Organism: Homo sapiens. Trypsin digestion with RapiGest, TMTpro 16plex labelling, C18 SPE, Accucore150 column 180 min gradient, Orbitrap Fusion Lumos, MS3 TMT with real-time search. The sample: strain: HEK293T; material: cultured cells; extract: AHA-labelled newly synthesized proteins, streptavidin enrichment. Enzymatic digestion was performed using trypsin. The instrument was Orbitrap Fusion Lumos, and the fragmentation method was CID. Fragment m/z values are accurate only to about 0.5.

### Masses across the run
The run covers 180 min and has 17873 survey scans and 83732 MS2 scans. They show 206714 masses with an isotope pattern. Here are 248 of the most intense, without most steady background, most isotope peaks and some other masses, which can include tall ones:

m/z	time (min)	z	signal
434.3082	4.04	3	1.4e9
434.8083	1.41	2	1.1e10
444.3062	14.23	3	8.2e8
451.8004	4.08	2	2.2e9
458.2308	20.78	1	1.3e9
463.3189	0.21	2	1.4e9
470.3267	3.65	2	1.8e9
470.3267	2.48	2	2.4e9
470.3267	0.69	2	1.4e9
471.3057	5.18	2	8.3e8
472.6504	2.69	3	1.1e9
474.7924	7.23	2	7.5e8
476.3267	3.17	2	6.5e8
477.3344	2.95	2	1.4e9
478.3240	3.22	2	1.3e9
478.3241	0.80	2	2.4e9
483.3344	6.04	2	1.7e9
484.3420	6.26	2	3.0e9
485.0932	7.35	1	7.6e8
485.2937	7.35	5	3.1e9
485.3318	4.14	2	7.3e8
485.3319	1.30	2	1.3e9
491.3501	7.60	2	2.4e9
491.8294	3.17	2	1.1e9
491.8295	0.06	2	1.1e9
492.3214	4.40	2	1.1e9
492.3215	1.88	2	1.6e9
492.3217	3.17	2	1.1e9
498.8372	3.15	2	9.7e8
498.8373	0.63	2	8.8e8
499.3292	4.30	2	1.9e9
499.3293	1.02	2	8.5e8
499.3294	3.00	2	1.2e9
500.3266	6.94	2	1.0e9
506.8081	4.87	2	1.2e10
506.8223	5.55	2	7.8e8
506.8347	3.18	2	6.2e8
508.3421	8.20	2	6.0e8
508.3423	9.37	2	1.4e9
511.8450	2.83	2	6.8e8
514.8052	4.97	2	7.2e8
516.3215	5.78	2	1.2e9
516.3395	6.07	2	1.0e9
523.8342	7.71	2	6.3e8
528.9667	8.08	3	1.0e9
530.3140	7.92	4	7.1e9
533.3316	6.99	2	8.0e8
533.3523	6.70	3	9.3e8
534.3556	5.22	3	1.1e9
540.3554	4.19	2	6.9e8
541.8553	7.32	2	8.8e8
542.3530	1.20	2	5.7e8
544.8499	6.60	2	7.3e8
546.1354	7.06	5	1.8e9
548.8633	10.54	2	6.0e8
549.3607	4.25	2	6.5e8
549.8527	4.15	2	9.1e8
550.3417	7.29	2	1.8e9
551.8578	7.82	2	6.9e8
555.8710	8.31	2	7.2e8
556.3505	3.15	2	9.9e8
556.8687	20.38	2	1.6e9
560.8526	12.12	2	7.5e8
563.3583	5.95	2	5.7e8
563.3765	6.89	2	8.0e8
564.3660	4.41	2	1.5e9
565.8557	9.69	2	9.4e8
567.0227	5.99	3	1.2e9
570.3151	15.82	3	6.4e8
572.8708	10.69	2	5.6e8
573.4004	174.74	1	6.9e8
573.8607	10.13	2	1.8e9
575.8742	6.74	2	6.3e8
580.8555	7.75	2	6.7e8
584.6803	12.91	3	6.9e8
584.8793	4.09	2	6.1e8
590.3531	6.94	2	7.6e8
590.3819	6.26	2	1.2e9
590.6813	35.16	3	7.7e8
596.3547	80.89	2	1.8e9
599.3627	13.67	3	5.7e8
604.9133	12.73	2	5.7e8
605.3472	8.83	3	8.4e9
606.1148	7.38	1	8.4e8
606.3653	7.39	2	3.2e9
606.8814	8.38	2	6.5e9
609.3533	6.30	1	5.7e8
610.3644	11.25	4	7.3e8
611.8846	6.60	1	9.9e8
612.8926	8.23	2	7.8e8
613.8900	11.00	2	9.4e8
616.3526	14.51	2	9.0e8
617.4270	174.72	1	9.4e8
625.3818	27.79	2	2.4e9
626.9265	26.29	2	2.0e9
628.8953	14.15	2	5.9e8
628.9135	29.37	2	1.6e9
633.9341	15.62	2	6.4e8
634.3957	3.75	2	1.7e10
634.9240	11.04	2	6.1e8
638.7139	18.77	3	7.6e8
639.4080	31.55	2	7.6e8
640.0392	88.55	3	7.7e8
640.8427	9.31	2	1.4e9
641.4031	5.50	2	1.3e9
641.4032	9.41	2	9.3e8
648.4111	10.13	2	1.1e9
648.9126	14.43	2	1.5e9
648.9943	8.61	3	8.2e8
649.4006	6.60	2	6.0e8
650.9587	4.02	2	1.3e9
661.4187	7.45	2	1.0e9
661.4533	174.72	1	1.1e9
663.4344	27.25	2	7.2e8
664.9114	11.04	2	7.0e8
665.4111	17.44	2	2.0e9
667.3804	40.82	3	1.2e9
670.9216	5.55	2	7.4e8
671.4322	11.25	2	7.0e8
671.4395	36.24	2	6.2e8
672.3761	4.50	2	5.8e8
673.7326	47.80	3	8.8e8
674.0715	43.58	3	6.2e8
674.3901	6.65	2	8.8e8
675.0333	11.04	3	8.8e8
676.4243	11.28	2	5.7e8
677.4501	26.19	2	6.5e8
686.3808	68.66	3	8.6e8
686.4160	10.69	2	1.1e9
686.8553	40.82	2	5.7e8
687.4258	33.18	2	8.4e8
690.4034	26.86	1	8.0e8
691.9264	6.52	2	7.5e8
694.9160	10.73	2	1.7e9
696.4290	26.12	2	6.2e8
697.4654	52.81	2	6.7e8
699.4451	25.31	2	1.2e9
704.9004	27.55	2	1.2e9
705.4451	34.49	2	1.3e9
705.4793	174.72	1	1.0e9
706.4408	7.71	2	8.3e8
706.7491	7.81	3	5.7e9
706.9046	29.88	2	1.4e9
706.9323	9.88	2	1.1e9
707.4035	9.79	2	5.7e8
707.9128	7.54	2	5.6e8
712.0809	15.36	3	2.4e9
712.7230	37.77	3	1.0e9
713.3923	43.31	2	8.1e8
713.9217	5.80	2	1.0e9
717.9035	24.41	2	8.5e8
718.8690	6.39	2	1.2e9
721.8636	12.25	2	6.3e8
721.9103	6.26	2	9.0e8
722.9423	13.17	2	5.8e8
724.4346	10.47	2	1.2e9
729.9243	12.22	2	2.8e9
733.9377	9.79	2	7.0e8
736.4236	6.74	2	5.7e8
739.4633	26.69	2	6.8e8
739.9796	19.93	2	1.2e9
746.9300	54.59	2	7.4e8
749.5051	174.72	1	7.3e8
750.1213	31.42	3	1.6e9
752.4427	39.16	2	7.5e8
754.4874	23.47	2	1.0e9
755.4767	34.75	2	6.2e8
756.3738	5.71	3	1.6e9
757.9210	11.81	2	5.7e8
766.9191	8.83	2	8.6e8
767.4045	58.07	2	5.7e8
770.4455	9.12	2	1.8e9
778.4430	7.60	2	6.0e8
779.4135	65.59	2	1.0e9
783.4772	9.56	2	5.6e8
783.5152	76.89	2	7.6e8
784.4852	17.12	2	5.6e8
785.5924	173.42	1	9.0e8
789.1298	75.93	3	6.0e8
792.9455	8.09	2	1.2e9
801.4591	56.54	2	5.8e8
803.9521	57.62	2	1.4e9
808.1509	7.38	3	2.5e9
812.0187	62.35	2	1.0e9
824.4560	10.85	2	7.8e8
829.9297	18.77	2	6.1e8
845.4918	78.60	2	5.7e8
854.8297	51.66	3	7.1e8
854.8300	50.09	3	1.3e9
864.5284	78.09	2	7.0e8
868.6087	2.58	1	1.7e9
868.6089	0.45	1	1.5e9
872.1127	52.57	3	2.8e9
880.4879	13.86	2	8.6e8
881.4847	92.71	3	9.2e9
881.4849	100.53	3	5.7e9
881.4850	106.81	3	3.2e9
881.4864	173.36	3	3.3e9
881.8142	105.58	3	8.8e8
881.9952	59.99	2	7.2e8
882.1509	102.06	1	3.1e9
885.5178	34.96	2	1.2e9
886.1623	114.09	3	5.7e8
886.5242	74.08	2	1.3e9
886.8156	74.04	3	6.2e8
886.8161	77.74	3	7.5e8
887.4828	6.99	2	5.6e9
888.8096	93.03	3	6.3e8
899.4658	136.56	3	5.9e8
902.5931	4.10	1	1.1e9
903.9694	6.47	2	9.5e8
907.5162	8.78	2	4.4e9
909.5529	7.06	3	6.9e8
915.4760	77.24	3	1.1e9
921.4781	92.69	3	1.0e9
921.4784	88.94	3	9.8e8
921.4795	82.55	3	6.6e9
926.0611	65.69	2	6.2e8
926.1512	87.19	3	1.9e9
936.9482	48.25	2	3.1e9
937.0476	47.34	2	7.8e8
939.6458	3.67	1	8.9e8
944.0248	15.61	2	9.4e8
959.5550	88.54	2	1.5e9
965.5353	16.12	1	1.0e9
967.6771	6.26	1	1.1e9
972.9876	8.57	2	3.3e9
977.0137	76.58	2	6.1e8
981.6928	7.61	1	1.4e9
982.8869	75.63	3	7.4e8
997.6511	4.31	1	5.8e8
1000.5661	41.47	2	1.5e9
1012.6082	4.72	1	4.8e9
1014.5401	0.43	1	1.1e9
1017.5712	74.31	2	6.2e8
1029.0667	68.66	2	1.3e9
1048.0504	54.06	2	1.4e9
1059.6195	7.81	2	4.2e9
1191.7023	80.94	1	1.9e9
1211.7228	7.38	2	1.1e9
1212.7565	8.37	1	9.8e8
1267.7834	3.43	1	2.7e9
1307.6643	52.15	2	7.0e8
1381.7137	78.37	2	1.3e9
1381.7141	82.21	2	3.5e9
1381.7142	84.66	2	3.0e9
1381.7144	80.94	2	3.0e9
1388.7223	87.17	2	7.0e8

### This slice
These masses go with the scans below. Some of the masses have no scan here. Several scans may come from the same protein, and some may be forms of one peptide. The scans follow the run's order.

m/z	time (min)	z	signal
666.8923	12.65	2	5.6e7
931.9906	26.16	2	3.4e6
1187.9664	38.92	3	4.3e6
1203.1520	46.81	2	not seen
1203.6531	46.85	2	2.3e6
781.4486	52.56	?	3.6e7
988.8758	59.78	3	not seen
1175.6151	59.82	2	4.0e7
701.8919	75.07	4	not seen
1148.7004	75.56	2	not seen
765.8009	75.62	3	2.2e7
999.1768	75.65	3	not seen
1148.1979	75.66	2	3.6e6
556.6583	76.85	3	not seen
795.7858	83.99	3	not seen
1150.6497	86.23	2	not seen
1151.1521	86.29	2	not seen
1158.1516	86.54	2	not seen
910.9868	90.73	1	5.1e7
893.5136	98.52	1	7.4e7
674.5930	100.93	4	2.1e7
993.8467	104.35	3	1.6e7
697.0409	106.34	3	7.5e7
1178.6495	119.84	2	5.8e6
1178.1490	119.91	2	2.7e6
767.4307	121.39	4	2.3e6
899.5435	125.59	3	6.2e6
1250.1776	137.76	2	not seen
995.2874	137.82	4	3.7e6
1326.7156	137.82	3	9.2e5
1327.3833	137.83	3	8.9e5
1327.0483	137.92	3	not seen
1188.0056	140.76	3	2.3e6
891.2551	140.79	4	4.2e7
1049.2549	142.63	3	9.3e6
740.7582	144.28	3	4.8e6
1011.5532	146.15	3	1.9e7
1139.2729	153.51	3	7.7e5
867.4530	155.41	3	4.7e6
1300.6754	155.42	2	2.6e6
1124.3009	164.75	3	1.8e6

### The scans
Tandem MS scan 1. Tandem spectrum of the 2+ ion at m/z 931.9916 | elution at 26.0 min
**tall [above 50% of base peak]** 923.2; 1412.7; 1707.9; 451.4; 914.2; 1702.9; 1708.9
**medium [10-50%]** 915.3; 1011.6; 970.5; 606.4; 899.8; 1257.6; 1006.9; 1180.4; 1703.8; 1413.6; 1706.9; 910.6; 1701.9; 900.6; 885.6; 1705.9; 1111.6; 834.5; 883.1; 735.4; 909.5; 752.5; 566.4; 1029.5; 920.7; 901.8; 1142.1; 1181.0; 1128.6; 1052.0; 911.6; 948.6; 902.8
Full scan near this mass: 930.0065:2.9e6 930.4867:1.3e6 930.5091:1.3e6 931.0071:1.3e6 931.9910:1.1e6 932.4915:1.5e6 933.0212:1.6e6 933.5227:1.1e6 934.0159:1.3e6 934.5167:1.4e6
Candidate: [+304.2071]-SVDEVNYWDK[+304.2071] (prob. 99%)
Source protein: 2-oxoisovalerate dehydrogenase subunit alpha, mitochondrial (BCKDHA, P12694)
Marked peaks: precursor-H2O++ = 923.2, b9 = 1412.7, y1 = 451.4, b3 = 606.4, y7 = 1257.6, b9 M+1 = 1413.6, b7 = 1111.6, b5 = 834.5, b4 = 735.4, y3 = 752.5, y2 = 566.4, y5 = 1029.5, y6 = 1128.6, b6 = 948.6

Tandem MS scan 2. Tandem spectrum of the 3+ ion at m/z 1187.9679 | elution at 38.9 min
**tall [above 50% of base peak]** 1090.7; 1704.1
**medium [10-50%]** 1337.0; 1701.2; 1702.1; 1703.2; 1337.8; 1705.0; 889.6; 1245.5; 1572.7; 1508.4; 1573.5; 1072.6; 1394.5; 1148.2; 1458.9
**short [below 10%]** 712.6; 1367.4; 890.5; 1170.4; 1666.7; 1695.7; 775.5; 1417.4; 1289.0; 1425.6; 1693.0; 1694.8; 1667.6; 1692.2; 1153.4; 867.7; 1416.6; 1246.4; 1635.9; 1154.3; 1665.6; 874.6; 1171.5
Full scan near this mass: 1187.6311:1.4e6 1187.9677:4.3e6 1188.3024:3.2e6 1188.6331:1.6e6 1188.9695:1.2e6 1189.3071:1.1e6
Candidate: [+304.2071]-IEVQDTSGGTTALRPSASTQALSSSVSSSK[+304.2071] isolated at M+1 (prob. 45%) or [+304.2071]-IEVQ[+0.9840]DTSGGTTALRPSASTQALSSSVSSSK[+304.2071] (prob. 20%) or [+304.2071]-IEVQDTSGGTTALRPSASTQ[+0.9840]ALSSSVSSSK[+304.2071] (prob. 15%)
Source protein: DNA damage-binding protein 1 (DDB1, Q16531)
Marked peaks (first sequence): y25++ = 1337.0, b5 = 889.6, b22++ = 1245.5, y13 or y29++ = 1572.7, y8 = 1072.6, y26++ = 1394.5, y4 = 712.6, b5 M+1 = 890.5, b23++ = 1289.0, b26++ = 1425.6, b20++ = 1153.4, b14++ = 867.7

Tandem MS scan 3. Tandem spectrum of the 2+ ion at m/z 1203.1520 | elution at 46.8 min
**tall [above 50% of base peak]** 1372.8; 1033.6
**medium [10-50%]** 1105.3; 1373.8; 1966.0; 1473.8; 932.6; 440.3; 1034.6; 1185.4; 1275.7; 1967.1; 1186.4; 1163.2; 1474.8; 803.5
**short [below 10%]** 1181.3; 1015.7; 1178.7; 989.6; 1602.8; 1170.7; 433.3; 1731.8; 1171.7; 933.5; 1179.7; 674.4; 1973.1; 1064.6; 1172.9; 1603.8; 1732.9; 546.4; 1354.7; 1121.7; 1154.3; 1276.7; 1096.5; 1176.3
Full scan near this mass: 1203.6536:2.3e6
Candidate: [+304.2071]-QLQEETPPGGPLTEALPPAR (prob. 99%)
Source protein: NADH dehydrogenase [ubiquinone] 1 beta subcomplex subunit 9 (NDUFB9, Q9Y6M9)
Marked peaks: y14 = 1372.8, b6 = 1033.6, y14 M+1 = 1373.8, b16 = 1966.0, y15 = 1473.8, b5 = 932.6, y4 = 440.3, b6 M+1 = 1034.6, y13 = 1275.7, b16 M+1 = 1967.1, y15 M+1 = 1474.8, b4 = 803.5, b6-H2O = 1015.7, y12 = 1178.7, y16 = 1602.8, b1 = 433.3, y17 = 1731.8, b5 M+1 = 933.5, y12 M+1 = 1179.7, b3 = 674.4, y19 = 1973.1, y10 = 1064.6, y16 M+1 = 1603.8, y17 M+1 = 1732.9, b2 = 546.4, y14-H2O = 1354.7, y11 = 1121.7, y13 M+1 = 1276.7

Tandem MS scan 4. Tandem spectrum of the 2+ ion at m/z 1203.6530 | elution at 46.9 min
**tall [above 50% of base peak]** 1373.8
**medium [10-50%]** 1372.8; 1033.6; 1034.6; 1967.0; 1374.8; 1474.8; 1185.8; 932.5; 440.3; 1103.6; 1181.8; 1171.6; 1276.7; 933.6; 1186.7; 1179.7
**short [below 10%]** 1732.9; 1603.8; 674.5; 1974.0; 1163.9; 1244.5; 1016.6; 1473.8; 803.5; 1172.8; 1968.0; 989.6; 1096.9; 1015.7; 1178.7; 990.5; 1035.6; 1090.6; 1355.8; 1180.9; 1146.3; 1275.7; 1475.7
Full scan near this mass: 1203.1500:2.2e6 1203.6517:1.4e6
Candidate: [+304.2071]-QLQEETPPGGPLTEALPPAR isolated at M+1 (prob. 35%)
Source protein: NADH dehydrogenase [ubiquinone] 1 beta subcomplex subunit 9 (NDUFB9, Q9Y6M9), if the peptide is right
Marked peaks: y14 = 1372.8, b6 = 1033.6, b6 M+1 = 1034.6, b5 = 932.5, y4 = 440.3, y11-H2O = 1103.6, b5 M+1 = 933.6, b3 = 674.5, b6-NH3 = 1016.6, y15 = 1473.8, b4 = 803.5, b6-H2O = 1015.7, y12 = 1178.7, y14-NH3 = 1355.8, y13 = 1275.7

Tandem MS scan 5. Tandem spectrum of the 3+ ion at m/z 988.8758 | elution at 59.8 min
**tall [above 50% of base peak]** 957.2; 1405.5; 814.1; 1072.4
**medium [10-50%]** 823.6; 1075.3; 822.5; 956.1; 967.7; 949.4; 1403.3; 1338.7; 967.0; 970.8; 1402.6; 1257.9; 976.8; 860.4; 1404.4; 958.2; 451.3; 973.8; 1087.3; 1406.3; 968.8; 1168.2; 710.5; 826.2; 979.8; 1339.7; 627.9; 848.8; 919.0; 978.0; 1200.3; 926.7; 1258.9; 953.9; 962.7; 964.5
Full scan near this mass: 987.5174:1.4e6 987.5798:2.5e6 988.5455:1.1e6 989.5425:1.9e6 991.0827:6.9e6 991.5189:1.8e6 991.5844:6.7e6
Candidate: [+304.2071]-SSLDDK[+304.2071]PQFPGASAEFIDK[+304.2071] (prob. 70%)
Source protein: 2-oxoisovalerate dehydrogenase subunit alpha, mitochondrial (BCKDHA, P12694), if the peptide is right
Marked peaks: b9++ = 814.1, y14++ = 1072.4, b5 = 822.5, y10 = 1338.7, b18++ = 1257.9, y1 = 451.3, y4 = 826.2, y10 M+1 = 1339.7, b6++ = 627.9, b17++ = 1200.3, b12++ = 926.7

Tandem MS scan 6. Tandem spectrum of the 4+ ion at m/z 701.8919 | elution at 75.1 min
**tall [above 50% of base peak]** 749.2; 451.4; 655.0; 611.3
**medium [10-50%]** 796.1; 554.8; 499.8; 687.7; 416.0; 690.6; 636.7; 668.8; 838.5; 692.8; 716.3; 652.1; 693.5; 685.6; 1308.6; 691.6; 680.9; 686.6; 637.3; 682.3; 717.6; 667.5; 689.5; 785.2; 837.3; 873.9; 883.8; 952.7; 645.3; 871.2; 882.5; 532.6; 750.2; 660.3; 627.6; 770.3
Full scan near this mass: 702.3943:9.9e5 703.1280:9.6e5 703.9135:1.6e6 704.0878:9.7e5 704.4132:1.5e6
Candidate: [+304.2071]-SVLLLAYK[+304.2071]PM[+15.9949]EGNFEEIAR (prob. 60%)
Source protein: DNA damage-binding protein 1 (DDB1, Q16531), if the peptide is right
Marked peaks: b8++ = 749.2, b6++ = 451.4, y11++ = 655.0, b5++ = 416.0, y11 = 1308.6, b4 = 717.6, a4 = 689.5, y13++ = 952.7, b10++ or y12++ = 871.2

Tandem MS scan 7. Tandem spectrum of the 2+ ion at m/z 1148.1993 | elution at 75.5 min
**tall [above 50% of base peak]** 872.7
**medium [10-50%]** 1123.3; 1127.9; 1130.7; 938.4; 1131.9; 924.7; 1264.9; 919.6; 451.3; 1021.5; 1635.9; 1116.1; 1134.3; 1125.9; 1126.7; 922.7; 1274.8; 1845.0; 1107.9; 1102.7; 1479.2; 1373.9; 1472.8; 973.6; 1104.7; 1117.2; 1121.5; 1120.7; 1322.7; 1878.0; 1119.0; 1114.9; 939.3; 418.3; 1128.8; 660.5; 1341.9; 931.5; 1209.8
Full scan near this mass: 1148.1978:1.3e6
Candidate: [+304.2071]-LEIYVVTAEGLRPVK[+304.2071] (prob. 99%)
Source protein: DNA damage-binding protein 1 (DDB1, Q16531)
Marked peaks: y1 = 451.3, b6 = 1021.5, y12 = 1635.9, b5 = 922.7, y9 = 1274.8, b14 = 1845.0, y7 = 1102.7, y10 = 1373.9, y11 = 1472.8, y6 = 973.6, b7-H2O = 1104.7, b9 = 1322.7, y14 = 1878.0, b1 = 418.3, b3 = 660.5

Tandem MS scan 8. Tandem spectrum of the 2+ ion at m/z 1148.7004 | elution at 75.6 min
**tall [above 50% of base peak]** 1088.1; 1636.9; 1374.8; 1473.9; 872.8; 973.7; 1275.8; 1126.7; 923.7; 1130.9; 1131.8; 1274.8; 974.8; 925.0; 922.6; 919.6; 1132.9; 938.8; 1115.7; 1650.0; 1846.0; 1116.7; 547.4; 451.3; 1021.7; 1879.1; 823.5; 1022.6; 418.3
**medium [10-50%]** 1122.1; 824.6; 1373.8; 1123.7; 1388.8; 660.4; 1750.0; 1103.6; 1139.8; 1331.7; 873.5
Candidate: [+304.2071]-LEIYVVTAEGLRPVK[+304.2071] isolated at M+1 (prob. 99%)
Source protein: DNA damage-binding protein 1 (DDB1, Q16531)
Marked peaks: y6 = 973.7, y9 = 1274.8, y6 M+1 = 974.8, b5 = 922.6, b2 = 547.4, y1 = 451.3, b6 = 1021.7, b4 = 823.5, b1 = 418.3, y10 = 1373.8, b3 = 660.4

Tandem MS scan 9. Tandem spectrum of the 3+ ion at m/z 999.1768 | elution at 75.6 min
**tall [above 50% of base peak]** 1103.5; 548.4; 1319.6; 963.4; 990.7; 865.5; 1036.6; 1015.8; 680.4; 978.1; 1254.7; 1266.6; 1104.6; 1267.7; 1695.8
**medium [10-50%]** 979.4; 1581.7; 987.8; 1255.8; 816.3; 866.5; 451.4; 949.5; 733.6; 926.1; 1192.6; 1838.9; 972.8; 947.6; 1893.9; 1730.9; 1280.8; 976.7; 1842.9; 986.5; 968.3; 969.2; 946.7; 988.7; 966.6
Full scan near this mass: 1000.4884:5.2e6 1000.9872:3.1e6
Candidate: [+304.2071]-DPNTYFIVGTAM[+15.9949]VYPEEAEPK[+304.2071] (prob. 90%)
Source protein: DNA damage-binding protein 1 (DDB1, Q16531)
Marked peaks: y7 = 1103.5, y2 = 548.4, b13++ = 865.5, b8 = 1254.7, y8 = 1266.6, y7 M+1 = 1104.6, y8 M+1 = 1267.7, b8 M+1 = 1255.8, b12++ = 816.3, y1 = 451.4, b11-H2O++ = 733.6, b15-H2O++ = 986.5

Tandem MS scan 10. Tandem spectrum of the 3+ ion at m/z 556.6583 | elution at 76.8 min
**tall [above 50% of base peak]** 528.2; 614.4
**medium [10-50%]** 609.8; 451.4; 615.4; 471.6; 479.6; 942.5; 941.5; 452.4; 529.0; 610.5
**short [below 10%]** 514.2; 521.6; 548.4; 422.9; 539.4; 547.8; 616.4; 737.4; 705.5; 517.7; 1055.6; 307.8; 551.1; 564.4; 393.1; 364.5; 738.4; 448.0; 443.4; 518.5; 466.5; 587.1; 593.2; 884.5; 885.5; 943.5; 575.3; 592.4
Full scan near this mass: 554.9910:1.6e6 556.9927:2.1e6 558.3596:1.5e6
Candidate: [+304.2071]-DLGFFGIYK[+304.2071] (prob. 99%)
Source protein: Electrogenic aspartate/glutamate antiporter SLC25A13, mitochondrial (SLC25A13, Q9UJS0)
Marked peaks: b7++ = 528.2, y2 = 614.4, b8++ = 609.8, y1 = 451.4, y2 M+1 = 615.4, b6++ = 471.6, b6 = 941.5, y1 M+1 = 452.4, b4 = 737.4, y2++ = 307.8, y4++ = 393.1, y5++ = 466.5, b5 = 884.5

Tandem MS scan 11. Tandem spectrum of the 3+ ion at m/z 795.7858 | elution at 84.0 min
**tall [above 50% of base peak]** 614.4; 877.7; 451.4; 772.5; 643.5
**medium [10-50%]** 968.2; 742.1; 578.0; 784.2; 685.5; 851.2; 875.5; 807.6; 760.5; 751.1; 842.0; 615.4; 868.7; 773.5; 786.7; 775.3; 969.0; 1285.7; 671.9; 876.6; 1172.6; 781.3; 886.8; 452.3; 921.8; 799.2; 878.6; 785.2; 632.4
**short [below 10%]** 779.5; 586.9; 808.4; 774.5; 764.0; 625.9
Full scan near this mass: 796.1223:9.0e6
Candidate: [+304.2071]-DLVQDPSLLGGTISAYK[+304.2071] (prob. 99%)
Source protein: Gephyrin (GPHN, Q9NQX3)
Marked peaks: y2 = 614.4, y14++ = 877.7, y1 = 451.4, y4 = 772.5, b9++ = 643.5, b16++ = 968.2, b12-H2O++ = 742.1, b8-H2O++ = 578.0, y3 = 685.5, b14++ = 851.2, b5 = 875.5, b13++ = 807.6, b4 = 760.5, b12++ = 751.1, b14-H2O++ = 842.0, y2 M+1 = 615.4, y14-H2O++ = 868.7, y4 M+1 = 773.5, b9 = 1285.7, b10++ = 671.9, b5 M+1 = 876.6, b8 = 1172.6, b15++ = 886.8, y1 M+1 = 452.3, b3 = 632.4, b8++ = 586.9

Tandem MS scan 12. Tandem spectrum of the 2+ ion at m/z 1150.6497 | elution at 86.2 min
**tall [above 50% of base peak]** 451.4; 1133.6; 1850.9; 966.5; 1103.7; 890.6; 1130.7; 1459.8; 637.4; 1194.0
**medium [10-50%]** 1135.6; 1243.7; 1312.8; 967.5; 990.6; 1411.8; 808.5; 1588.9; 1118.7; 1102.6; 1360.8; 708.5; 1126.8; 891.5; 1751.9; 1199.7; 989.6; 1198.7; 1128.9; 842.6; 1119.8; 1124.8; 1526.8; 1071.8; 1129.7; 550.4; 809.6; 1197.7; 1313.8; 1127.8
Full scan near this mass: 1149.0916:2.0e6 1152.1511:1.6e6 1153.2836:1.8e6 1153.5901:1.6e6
Candidate: [+304.2071]-AGAASLDVIQEVEYVK[+304.2071] (prob. 90%)
Source protein: Probable ATP-dependent RNA helicase DDX41 (DDX41, Q9UJV9)
Marked peaks: y1 = 451.4, b7 = 890.6, b9 = 1102.6, b8 = 989.6, y7 = 1198.7, y4 = 842.6, y2 = 550.4

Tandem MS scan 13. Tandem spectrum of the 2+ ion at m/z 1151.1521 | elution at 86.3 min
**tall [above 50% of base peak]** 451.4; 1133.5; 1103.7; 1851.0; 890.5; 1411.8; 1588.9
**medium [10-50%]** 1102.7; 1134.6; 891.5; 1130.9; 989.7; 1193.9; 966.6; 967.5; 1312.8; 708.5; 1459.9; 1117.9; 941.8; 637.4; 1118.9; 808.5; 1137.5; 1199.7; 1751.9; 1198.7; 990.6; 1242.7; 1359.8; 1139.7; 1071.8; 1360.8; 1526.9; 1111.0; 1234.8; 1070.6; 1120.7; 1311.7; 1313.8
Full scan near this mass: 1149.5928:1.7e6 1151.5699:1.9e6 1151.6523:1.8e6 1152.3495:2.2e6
Relative to scan 12, this peptide measures about 1.00 Da heavier. Recurring here: scan 12's b7, b8, b9 and y1.
Candidate: [+304.2071]-AGAASLDVIQ[+0.9840]EVEYVK[+304.2071] (prob. 90%)
Source protein: Probable ATP-dependent RNA helicase DDX41 (DDX41, Q9UJV9)
Marked peaks: y1 = 451.4, b15 = 1851.0, b7 = 890.5, y9 = 1411.8, b13 = 1588.9, b9 = 1102.7, b8 = 989.7, y8 = 1312.8, b12 = 1459.9, y5 = 941.8, y7 = 1199.7, b14 = 1751.9, b8 M+1 = 990.6, y10 = 1526.9, y6 = 1070.6, y8 M+1 = 1313.8

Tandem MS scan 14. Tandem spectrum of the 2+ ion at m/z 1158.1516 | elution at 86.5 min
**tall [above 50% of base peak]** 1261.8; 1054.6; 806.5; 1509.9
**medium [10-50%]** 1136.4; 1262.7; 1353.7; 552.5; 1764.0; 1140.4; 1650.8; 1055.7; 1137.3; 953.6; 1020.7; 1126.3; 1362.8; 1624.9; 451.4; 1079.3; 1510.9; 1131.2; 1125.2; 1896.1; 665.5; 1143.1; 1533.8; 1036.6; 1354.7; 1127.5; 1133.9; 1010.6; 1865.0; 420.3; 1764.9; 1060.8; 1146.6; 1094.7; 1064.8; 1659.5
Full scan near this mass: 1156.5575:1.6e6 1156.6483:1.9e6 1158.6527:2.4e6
Candidate: [+304.2071]-DGTIDFTPGSELLITK[+304.2071] (prob. 99%)
Source protein: Unconventional myosin-Ic (MYO1C, O00159)
Marked peaks: y9 = 1261.8, b7 = 1054.6, b5 = 806.5, y11 = 1509.9, y9 M+1 = 1262.7, y2 = 552.5, b14 = 1764.0, b13 = 1650.8, b7 M+1 = 1055.7, b6 = 953.6, y6 = 1020.7, y10 = 1362.8, y12 = 1624.9, y1 = 451.4, y11 M+1 = 1510.9, y15 = 1896.1, y3 = 665.5, b7-H2O = 1036.6, b15 = 1865.0, b1 = 420.3, b14 M+1 = 1764.9

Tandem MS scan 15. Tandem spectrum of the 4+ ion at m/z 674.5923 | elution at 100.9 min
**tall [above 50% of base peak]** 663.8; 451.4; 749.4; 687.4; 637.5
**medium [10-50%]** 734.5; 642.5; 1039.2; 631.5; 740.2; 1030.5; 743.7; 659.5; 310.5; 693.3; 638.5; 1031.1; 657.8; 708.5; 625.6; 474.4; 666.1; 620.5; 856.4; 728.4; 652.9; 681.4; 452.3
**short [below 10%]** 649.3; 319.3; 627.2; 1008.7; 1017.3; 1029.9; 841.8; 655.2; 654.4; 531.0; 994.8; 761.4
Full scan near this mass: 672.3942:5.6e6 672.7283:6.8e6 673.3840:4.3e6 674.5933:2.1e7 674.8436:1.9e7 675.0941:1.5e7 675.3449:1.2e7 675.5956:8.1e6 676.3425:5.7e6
Candidate: no confident match

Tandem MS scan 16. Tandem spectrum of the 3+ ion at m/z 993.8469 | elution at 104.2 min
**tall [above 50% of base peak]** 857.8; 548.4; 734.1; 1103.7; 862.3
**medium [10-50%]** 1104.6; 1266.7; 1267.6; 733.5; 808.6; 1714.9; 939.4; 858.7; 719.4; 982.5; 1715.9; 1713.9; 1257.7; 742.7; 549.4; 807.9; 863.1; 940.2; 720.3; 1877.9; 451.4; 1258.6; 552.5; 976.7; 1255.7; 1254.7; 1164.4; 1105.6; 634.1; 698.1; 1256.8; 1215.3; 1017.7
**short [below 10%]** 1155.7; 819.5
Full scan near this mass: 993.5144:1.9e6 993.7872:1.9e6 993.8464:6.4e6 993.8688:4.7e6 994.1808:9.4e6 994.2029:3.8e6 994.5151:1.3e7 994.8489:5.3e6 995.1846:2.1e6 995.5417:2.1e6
Relative to scan 9, the neutral mass is about 15.99 Da lighter. Recurring here: scan 9's b8, y1, y2, y7 and y8. Shifted by that mass, divided by the ion's charge: scan 9's b12++ to 807.9, b13++ to 857.8.
Candidate: [+304.2071]-DPNTYFIVGTAMVYPEEAEPK[+304.2071] (prob. 90%)
Source protein: DNA damage-binding protein 1 (DDB1, Q16531)
Marked peaks: b13++ = 857.8, y2 = 548.4, y7 = 1103.7, y7 M+1 = 1104.6, y8 = 1266.7, y8 M+1 = 1267.6, b11-H2O++ = 733.5, b14++ = 939.4, b13 = 1713.9, b11++ = 742.7, y2 M+1 = 549.4, b12++ = 807.9, y1 = 451.4, y7++ = 552.5, b8 = 1254.7, y8++ = 634.1, b10-H2O++ = 698.1, b7 = 1155.7

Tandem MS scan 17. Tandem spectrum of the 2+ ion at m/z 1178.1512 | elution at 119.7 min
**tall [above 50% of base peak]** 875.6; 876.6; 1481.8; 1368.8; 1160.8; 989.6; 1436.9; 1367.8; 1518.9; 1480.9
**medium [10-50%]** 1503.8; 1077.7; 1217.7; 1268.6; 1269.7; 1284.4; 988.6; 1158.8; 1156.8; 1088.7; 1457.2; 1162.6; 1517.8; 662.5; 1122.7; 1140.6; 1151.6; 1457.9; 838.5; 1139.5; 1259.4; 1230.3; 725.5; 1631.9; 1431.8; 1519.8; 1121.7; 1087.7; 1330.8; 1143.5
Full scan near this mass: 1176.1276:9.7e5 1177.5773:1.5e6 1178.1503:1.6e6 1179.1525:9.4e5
Candidate: [+304.2071]-GFSELSTLEVLPQVYNVR (prob. 90%)
Source protein: tRNA (adenine(58)-N(1))-methyltransferase catalytic subunit TRMT61A (TRMT61A, Q96FX7)
Marked peaks: y7 = 875.6, b10 = 1367.8, b11 = 1480.9, b9 = 1268.6, b9 M+1 = 1269.7, y8 = 988.6, y13 = 1517.8, b5 = 838.5, b8 = 1139.5, b4 = 725.5, b8-H2O = 1121.7, y9 = 1087.7

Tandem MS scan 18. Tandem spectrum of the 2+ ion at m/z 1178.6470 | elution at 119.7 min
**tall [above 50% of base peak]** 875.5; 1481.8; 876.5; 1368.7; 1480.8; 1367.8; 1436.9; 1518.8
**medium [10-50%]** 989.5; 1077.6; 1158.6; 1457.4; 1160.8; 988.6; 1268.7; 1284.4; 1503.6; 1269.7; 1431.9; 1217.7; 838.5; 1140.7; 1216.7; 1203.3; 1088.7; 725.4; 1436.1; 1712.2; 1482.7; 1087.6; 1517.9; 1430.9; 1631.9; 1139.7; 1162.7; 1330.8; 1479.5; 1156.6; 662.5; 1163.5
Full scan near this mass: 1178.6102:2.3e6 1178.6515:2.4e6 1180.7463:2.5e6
Candidate: [+304.2071]-GFSELSTLEVLPQVYNVR isolated at M+1 (prob. 35%) or [+304.2071]-GFSELSTLEVLPQVYN[+0.9840]VR (prob. 30%) or [+304.2071]-GFSELSTLEVLPQ[+0.9840]VYNVR (prob. 25%)
Deamidation and a 13C precursor both add about 1 Da.
Source protein: tRNA (adenine(58)-N(1))-methyltransferase catalytic subunit TRMT61A (TRMT61A, Q96FX7)
Marked peaks (first sequence): y7 = 875.5, y7 M+1 = 876.5, b11 = 1480.8, b10 = 1367.8, y8 = 988.6, b9 = 1268.7, b9 M+1 = 1269.7, b5 = 838.5, y10 = 1216.7, b4 = 725.4, y9 = 1087.6, y13 = 1517.9, y12 = 1430.9, b8 = 1139.7

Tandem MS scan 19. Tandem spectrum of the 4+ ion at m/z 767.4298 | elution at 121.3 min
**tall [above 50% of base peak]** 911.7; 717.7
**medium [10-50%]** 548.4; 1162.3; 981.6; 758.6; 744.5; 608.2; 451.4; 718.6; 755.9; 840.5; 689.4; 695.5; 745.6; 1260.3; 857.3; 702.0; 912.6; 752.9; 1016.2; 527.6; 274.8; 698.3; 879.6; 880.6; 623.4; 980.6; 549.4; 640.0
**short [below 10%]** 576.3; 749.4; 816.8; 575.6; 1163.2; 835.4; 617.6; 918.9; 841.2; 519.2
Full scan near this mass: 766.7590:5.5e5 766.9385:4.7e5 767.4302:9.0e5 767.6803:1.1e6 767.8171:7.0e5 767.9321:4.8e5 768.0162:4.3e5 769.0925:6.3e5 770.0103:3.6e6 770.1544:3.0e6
Candidate: [+304.2071]-WFYIDFGGVK[+304.2071]PMGSEPVPK[+304.2071] (prob. 90%)
Source protein: Electrogenic aspartate/glutamate antiporter SLC25A13, mitochondrial (SLC25A13, Q9UJS0)
Marked peaks: b10++ = 911.7, y2 = 548.4, b15++ = 1162.3, y4 = 744.5, y1 = 451.4, b9++ = 695.5, b17++ = 1260.3, y2++ = 274.8, y9++ = 623.4, y2 M+1 = 549.4, b7++ = 617.6

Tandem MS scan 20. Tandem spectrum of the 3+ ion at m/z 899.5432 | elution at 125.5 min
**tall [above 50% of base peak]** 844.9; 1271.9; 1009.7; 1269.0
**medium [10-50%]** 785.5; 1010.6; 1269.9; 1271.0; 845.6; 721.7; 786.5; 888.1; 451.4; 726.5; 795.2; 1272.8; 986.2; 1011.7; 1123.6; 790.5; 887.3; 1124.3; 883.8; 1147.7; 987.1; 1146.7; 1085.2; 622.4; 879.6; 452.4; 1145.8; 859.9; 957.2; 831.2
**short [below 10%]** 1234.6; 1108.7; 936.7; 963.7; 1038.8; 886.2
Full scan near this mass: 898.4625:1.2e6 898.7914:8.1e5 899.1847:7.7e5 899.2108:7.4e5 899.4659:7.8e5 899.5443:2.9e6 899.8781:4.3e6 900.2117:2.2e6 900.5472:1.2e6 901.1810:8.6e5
Candidate: [+304.2071]-FGLYLPLFK[+304.2071]PSVSTSK[+304.2071] (prob. 99%)
Source protein: Electrogenic aspartate/glutamate antiporter SLC25A13, mitochondrial (SLC25A13, Q9UJS0)
Marked peaks: b9++ = 844.9, y7 = 1009.7, b4 = 785.5, y7 M+1 = 1010.6, y8++ = 721.7, b4 M+1 = 786.5, y1 = 451.4, y4 = 726.5, y9++ = 795.2, b12++ = 986.2, y15++ or b15++ = 1123.6, b3 = 622.4, b7 = 1108.7, b11++ = 936.7

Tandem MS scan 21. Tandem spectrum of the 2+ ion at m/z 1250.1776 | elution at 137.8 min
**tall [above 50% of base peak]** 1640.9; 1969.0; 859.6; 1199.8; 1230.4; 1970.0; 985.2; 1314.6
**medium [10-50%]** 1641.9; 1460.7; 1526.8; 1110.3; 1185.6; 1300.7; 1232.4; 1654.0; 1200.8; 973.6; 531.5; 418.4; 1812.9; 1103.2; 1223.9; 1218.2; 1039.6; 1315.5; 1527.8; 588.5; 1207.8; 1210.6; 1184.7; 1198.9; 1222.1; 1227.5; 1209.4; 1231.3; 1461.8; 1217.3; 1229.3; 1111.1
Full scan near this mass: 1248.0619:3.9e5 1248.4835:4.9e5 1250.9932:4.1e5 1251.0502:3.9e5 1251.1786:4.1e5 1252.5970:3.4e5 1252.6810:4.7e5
Candidate: [+304.2071]-LGIVGDNPDDLLNALNEGISR (prob. 90%)
Source protein: Gephyrin (GPHN, Q9NQX3)
Marked peaks: y15 = 1640.9, y8 or b6 = 859.6, y11 = 1199.8, y12 = 1314.6, y15 M+1 = 1641.9, y14 = 1526.8, b9 = 1185.6, b10 = 1300.7, y11 M+1 = 1200.8, b7 or y9 = 973.6, b1 = 418.4, y17 = 1812.9, y12 M+1 = 1315.5, y14 M+1 = 1527.8, b3 = 588.5

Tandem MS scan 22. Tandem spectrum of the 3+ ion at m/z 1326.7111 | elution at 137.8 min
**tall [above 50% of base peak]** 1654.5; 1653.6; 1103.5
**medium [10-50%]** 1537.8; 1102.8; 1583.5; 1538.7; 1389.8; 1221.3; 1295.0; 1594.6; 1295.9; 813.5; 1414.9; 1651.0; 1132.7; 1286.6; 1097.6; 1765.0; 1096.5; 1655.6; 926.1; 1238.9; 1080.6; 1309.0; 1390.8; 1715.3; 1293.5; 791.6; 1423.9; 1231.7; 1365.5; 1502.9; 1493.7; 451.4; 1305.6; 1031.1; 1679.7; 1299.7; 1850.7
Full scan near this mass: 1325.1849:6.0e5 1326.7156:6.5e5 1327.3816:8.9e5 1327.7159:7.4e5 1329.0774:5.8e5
Candidate: [+304.2071]-FFVDGQWTHDPSEPIVTSQLGTVNNIIQVK[+304.2071] (prob. 90%)
Source protein: 5'-AMP-activated protein kinase subunit beta-1 (PRKAB1, Q9Y478)
Marked peaks: b10 or b25++ = 1537.8, y26++ = 1583.5, y10 = 1389.8, y20++ = 1221.3, b20++ = 1295.0, b26++ = 1594.6, b4 = 813.5, b23-H2O++ = 1414.9, b27++ = 1651.0, y7 = 1132.7, b20-H2O++ or b20-NH3++ = 1286.6, b13++ = 926.1, b19++ = 1238.9, b16++ = 1080.6, y10 M+1 = 1390.8, b28++ = 1715.3, y4 = 791.6, b23++ = 1423.9, y8 = 1231.7, b22-H2O++ = 1365.5, y11 = 1502.9, y1 = 451.4, b15++ = 1031.1, b13 = 1850.7

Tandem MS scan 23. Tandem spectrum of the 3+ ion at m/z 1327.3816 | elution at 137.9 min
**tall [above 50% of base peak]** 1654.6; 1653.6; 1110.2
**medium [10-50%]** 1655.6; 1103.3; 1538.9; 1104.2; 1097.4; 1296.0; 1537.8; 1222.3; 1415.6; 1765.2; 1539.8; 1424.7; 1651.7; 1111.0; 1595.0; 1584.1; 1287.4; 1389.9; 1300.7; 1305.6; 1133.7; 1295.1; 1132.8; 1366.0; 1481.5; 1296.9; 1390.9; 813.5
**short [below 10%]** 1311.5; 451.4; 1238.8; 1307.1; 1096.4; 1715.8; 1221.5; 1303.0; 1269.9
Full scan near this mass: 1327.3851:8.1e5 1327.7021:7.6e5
Candidate: [+304.2071]-FFVDGQWTHDPSEPIVTSQLGTVN[+0.9840]NIIQVK[+304.2071] isolated at M+1 (prob. 25%) or [+304.2071]-FFVDGQWTHDPSEPIVTSQLGTVNN[+0.9840]IIQVK[+304.2071] isolated at M+1 (prob. 20%) or [+304.2071]-FFVDGQWTHDPSEPIVTSQLGTVNNIIQVK[+304.2071] isolated at M+2 (prob. 20%) or [+304.2071]-FFVDGQWTHDPSEPIVTSQ[+0.9840]LGTVNNIIQVK[+304.2071] isolated at M+1 (prob. 15%)
Deamidation and a 13C precursor both add about 1 Da.
Source protein: 5'-AMP-activated protein kinase subunit beta-1 (PRKAB1, Q9Y478), if the peptide is right
Marked peaks (first sequence): b10 = 1537.8, b29++ = 1765.2, b27++ = 1651.7, b26++ = 1595.0, y26++ = 1584.1, y7 = 1133.7, b20++ = 1295.1, b24++ = 1481.5, b4 = 813.5, y1 = 451.4, b19++ = 1238.8, b28++ = 1715.8, y20++ = 1221.5

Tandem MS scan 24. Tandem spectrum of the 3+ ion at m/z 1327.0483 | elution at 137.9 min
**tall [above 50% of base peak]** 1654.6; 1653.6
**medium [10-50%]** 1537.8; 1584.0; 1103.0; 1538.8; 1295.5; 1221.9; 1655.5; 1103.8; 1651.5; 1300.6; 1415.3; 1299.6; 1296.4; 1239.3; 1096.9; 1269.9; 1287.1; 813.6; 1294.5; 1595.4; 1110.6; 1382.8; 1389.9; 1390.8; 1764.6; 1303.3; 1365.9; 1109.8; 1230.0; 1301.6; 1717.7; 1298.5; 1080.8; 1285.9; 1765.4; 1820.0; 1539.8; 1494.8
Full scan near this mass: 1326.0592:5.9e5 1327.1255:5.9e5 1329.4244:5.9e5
Candidate: [+304.2071]-FFVDGQWTHDPSEPIVTSQLGTVNNIIQVK[+304.2071] isolated at M+1 (prob. 15%) or [+304.2071]-FFVDGQWTHDPSEPIVTSQ[+0.9840]LGTVNNIIQVK[+304.2071] (prob. 10%)
Source protein: 5'-AMP-activated protein kinase subunit beta-1 (PRKAB1, Q9Y478), if the peptide is right
Marked peaks (first sequence): b10 or b25++ = 1537.8, b20++ = 1295.5, y21-H2O++ = 1269.9, b4 = 813.6, y10 = 1389.9, y10 M+1 = 1390.8, b29++ = 1764.6, b16++ = 1080.8

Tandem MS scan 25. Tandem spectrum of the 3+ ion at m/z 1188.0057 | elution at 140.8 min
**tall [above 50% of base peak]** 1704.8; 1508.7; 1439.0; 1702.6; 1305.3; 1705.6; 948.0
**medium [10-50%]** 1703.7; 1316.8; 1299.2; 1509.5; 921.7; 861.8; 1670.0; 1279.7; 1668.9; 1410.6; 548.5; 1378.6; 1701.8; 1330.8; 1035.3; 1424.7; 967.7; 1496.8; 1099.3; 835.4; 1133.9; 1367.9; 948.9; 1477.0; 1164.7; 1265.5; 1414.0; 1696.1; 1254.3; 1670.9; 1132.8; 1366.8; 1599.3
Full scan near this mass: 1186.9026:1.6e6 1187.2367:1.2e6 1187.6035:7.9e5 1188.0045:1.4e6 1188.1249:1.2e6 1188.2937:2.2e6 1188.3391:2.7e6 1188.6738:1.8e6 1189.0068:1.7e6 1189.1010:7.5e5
Candidate: [+304.2071]-K[+304.2071]TEPATGFIDGDLIESFLDISRPK[+304.2071] (prob. 90%)
Source protein: DNA damage-binding protein 1 (DDB1, Q16531)
Marked peaks: y12++ = 861.8, b10 M+1 = 1670.0, y8 = 1279.7, b10 = 1668.9, y2 = 548.5, b3 = 967.7, b10++ = 835.4, y7 = 1132.8, y9 = 1366.8

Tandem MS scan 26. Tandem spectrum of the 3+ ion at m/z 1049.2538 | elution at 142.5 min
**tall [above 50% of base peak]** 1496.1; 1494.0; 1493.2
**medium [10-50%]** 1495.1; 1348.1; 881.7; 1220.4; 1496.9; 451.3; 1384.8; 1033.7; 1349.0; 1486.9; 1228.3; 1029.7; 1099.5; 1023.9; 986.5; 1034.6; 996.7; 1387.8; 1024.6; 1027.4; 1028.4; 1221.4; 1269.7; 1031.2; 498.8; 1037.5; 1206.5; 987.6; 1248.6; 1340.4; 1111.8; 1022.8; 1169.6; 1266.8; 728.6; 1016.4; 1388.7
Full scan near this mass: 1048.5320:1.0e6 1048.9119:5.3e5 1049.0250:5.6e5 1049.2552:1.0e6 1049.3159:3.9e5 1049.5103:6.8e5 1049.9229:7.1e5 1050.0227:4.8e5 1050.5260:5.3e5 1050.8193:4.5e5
Candidate: [+304.2071]-FLYEELGLDSTSVFEDLK[+304.2071]K[+304.2071] (prob. 99%)
Source protein: Prolyl endopeptidase-like (PREPL, Q4J6C6)
Marked peaks: y18++ or b18++ = 1348.1, y10++ = 881.7, y1 = 451.3, b9 = 1384.8, y7 = 1486.9, b6 = 1099.5, y13++ = 1023.9, b5 = 986.5, y3 = 996.7, y6 = 1387.8, b8 = 1269.7, y3++ = 498.8, b5 M+1 = 987.6, y4 = 1111.8, y6 M+1 = 1388.7

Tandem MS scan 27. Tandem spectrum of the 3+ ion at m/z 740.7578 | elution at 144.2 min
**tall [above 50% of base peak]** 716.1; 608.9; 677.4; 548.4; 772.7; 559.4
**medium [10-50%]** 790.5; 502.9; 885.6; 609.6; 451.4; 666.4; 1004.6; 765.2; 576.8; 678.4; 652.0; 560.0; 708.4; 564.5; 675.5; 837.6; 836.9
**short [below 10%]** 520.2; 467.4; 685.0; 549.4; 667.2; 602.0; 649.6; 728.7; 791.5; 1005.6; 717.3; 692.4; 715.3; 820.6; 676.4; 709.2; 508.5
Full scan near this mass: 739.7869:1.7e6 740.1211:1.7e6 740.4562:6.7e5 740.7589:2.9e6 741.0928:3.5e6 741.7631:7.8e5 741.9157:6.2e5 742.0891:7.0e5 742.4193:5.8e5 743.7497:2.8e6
Candidate: [+304.2071]-EQITLDVLVEMGHK[+304.2071] (prob. 65%)
Source protein: Poly [ADP-ribose] polymerase tankyrase-2 (TNKS2, Q9H2K2), if the peptide is right
Marked peaks: y8++ or b8++ = 608.9, y7++ = 559.4, y6++ or b6++ = 502.9, b13++ = 885.6, y1 = 451.4, y9++ = 666.4, y6 or b6 = 1004.6, b3 = 675.5, b9-H2O++ = 649.6, b3 M+1 = 676.4

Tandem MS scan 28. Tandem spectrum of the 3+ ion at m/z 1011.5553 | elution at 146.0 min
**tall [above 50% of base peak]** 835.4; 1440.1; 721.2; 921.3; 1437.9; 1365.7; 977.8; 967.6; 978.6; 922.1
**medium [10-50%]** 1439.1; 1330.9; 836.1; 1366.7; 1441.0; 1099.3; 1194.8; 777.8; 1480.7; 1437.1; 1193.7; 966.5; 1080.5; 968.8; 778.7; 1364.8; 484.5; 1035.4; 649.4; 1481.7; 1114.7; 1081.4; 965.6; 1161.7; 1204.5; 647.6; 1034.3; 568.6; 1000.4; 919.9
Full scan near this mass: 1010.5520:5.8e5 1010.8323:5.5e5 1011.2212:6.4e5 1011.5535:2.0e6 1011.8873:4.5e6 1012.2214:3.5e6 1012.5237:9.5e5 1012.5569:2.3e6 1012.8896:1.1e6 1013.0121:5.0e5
Candidate: [+304.2071]-K[+304.2071]TEPATGFIDGDLIESFLDISR (prob. 85%)
Source protein: DNA damage-binding protein 1 (DDB1, Q16531)
Marked peaks: b8++ = 721.2, b12++ = 921.3, b13++ = 977.8, b3 = 967.6, b9++ = 777.8, y8 = 966.5, b3 M+1 = 968.8, y12 = 1364.8, b3++ = 484.5, b7++ = 647.6, b14++ = 1034.3, b5++ = 568.6

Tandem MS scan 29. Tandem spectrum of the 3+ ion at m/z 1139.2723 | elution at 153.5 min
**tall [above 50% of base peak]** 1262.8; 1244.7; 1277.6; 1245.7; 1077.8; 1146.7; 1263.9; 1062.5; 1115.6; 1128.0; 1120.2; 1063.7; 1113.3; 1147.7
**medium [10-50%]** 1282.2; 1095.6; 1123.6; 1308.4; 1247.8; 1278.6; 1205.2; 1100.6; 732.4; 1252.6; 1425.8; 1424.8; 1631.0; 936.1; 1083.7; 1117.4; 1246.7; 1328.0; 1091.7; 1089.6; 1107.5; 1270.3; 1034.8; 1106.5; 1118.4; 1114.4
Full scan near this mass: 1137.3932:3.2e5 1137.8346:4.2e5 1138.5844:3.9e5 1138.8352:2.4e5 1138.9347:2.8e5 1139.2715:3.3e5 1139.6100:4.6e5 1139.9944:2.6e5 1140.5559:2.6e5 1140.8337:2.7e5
Candidate: [+304.2071]-LNSIMQASLPVQEYLFMPFDQAHK[+304.2071] (prob. 90%)
Source protein: THO complex subunit 5 (THOC5, Q13769)
Marked peaks: b9 = 1262.8, y8 = 1277.6, y15++ = 1077.8, y7 = 1146.7, b9 M+1 = 1263.9, b7 = 1062.5, y7 M+1 = 1147.7, y8 M+1 = 1278.6, b4 = 732.4, y9 M+1 = 1425.8, y9 = 1424.8

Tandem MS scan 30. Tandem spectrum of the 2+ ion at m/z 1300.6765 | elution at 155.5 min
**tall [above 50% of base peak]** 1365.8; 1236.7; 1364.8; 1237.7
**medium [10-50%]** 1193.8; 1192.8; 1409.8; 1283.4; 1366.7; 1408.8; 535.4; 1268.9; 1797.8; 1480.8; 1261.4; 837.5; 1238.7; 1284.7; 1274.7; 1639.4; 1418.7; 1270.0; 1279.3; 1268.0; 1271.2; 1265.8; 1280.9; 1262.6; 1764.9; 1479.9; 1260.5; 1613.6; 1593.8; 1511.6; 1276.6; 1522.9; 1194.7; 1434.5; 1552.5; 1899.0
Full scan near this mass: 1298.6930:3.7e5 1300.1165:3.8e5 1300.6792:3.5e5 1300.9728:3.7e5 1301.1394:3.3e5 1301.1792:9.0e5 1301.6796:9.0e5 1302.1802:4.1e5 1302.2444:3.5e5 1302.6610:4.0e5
Candidate: [+304.2071]-TEPATGFIDGDLIESFLDISR (prob. 90%)
Source protein: DNA damage-binding protein 1 (DDB1, Q16531)
Marked peaks: b9 = 1236.7, y12 = 1364.8, b9 M+1 = 1237.7, y10 = 1192.8, b11 = 1408.8, b2 = 535.4, y7 = 837.5, y13 = 1479.9

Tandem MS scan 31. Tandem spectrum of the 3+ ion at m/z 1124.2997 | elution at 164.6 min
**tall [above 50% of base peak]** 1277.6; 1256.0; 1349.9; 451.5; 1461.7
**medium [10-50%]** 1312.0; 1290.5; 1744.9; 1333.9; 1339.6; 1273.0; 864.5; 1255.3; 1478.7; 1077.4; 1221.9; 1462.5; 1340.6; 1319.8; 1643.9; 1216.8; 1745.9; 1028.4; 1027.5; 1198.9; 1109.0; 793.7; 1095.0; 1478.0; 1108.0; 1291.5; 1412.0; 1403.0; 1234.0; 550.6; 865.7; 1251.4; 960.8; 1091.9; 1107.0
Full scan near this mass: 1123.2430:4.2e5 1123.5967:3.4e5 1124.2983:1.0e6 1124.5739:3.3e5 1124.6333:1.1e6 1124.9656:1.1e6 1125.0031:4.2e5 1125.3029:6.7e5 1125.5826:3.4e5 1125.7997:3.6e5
Candidate: [+304.2071]-VTLSALDTSESSFTPLVVIELAQDVK[+304.2071] (prob. 60%)
Source protein: Anoctamin-10 (ANO10, Q9NW15), if the peptide is right
Marked peaks: y1 = 451.5, y22++ = 1333.9, y5 = 864.5, b17++ = 1027.5, y4 = 793.7, y2 = 550.6, y5 M+1 = 865.7

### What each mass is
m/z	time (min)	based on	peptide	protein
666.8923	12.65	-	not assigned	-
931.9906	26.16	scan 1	[+304.2071]-SVDEVNYWDK[+304.2071]	BCKDHA
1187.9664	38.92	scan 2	[+304.2071]-IEVQDTSGGTTALRPSASTQALSSSVSSSK[+304.2071] isolated at M+1 (modification uncertain)	DDB1
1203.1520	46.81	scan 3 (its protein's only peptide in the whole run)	[+304.2071]-QLQEETPPGGPLTEALPPAR	NDUFB9 (rests on one peptide)
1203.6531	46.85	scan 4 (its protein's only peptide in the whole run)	[+304.2071]-QLQEETPPGGPLTEALPPAR isolated at M+1 (only a guess)	NDUFB9, if the peptide is right (rests on one peptide)
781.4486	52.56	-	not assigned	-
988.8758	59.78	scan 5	[+304.2071]-SSLDDK[+304.2071]PQFPGASAEFIDK[+304.2071] (uncertain)	BCKDHA, if the peptide is right
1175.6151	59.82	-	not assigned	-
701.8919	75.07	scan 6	[+304.2071]-SVLLLAYK[+304.2071]PM[+15.9949]EGNFEEIAR (uncertain)	DDB1, if the peptide is right
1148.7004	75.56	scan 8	[+304.2071]-LEIYVVTAEGLRPVK[+304.2071] isolated at M+1	DDB1
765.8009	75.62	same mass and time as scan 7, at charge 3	[+304.2071]-LEIYVVTAEGLRPVK[+304.2071]	DDB1
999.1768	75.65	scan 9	[+304.2071]-DPNTYFIVGTAM[+15.9949]VYPEEAEPK[+304.2071]	DDB1
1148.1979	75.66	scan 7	[+304.2071]-LEIYVVTAEGLRPVK[+304.2071]	DDB1
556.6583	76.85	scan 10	[+304.2071]-DLGFFGIYK[+304.2071]	SLC25A13
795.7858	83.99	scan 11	[+304.2071]-DLVQDPSLLGGTISAYK[+304.2071]	GPHN
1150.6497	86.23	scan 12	[+304.2071]-AGAASLDVIQEVEYVK[+304.2071]	DDX41
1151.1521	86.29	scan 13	[+304.2071]-AGAASLDVIQ[+0.9840]EVEYVK[+304.2071]	DDX41
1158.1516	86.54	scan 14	[+304.2071]-DGTIDFTPGSELLITK[+304.2071]	MYO1C
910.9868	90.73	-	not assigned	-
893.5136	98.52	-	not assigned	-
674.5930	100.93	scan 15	not assigned	-
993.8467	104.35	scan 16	[+304.2071]-DPNTYFIVGTAMVYPEEAEPK[+304.2071]	DDB1
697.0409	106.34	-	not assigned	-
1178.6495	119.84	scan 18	[+304.2071]-GFSELSTLEVLPQVYNVR isolated at M+1 (uncertain)	TRMT61A
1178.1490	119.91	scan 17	[+304.2071]-GFSELSTLEVLPQVYNVR	TRMT61A
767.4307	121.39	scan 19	[+304.2071]-WFYIDFGGVK[+304.2071]PMGSEPVPK[+304.2071]	SLC25A13
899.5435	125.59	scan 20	[+304.2071]-FGLYLPLFK[+304.2071]PSVSTSK[+304.2071]	SLC25A13
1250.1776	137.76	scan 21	[+304.2071]-LGIVGDNPDDLLNALNEGISR	GPHN
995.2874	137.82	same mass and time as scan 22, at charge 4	[+304.2071]-FFVDGQWTHDPSEPIVTSQLGTVNNIIQVK[+304.2071]	PRKAB1
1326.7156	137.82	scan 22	[+304.2071]-FFVDGQWTHDPSEPIVTSQLGTVNNIIQVK[+304.2071]	PRKAB1
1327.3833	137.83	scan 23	[+304.2071]-FFVDGQWTHDPSEPIVTSQLGTVN[+0.9840]NIIQVK[+304.2071] isolated at M+1 (only a guess)	PRKAB1, if the peptide is right
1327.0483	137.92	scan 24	[+304.2071]-FFVDGQWTHDPSEPIVTSQLGTVNNIIQVK[+304.2071] isolated at M+1 (only a guess)	PRKAB1, if the peptide is right
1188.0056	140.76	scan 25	[+304.2071]-K[+304.2071]TEPATGFIDGDLIESFLDISRPK[+304.2071]	DDB1
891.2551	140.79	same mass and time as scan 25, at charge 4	[+304.2071]-K[+304.2071]TEPATGFIDGDLIESFLDISRPK[+304.2071]	DDB1
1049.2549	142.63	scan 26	[+304.2071]-FLYEELGLDSTSVFEDLK[+304.2071]K[+304.2071]	PREPL
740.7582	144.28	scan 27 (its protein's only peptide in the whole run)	[+304.2071]-EQITLDVLVEMGHK[+304.2071] (uncertain)	TNKS2, if the peptide is right (rests on one peptide)
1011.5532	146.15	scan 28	[+304.2071]-K[+304.2071]TEPATGFIDGDLIESFLDISR	DDB1
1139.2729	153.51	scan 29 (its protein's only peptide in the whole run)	[+304.2071]-LNSIMQASLPVQEYLFMPFDQAHK[+304.2071]	THOC5 (rests on one peptide)
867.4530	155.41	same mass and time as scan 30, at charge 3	[+304.2071]-TEPATGFIDGDLIESFLDISR	DDB1
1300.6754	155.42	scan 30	[+304.2071]-TEPATGFIDGDLIESFLDISR	DDB1
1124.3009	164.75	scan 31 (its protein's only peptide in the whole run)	[+304.2071]-VTLSALDTSESSFTPLVVIELAQDVK[+304.2071] (uncertain)	ANO10, if the peptide is right (rests on one peptide)

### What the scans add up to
- Scans 2, 7, 8, 9, 16, 25, 28 and 30: 6 peptides of DNA damage-binding protein 1 (DDB1, Q16531). These scans cover residues 39-53, 740-769, 824-844 and 1081-1104 of its 1140 residues. Scan 6 may belong here too.
- Scans 10, 19 and 20: 3 peptides of Electrogenic aspartate/glutamate antiporter SLC25A13, mitochondrial (SLC25A13, Q9UJS0). These scans cover residues 476-484, 606-624 and 654-669 of its 675 residues.
- Scans 11 and 21: 2 peptides of Gephyrin (GPHN, Q9NQX3). These scans cover residues 41-57 and 544-564 of its 736 residues.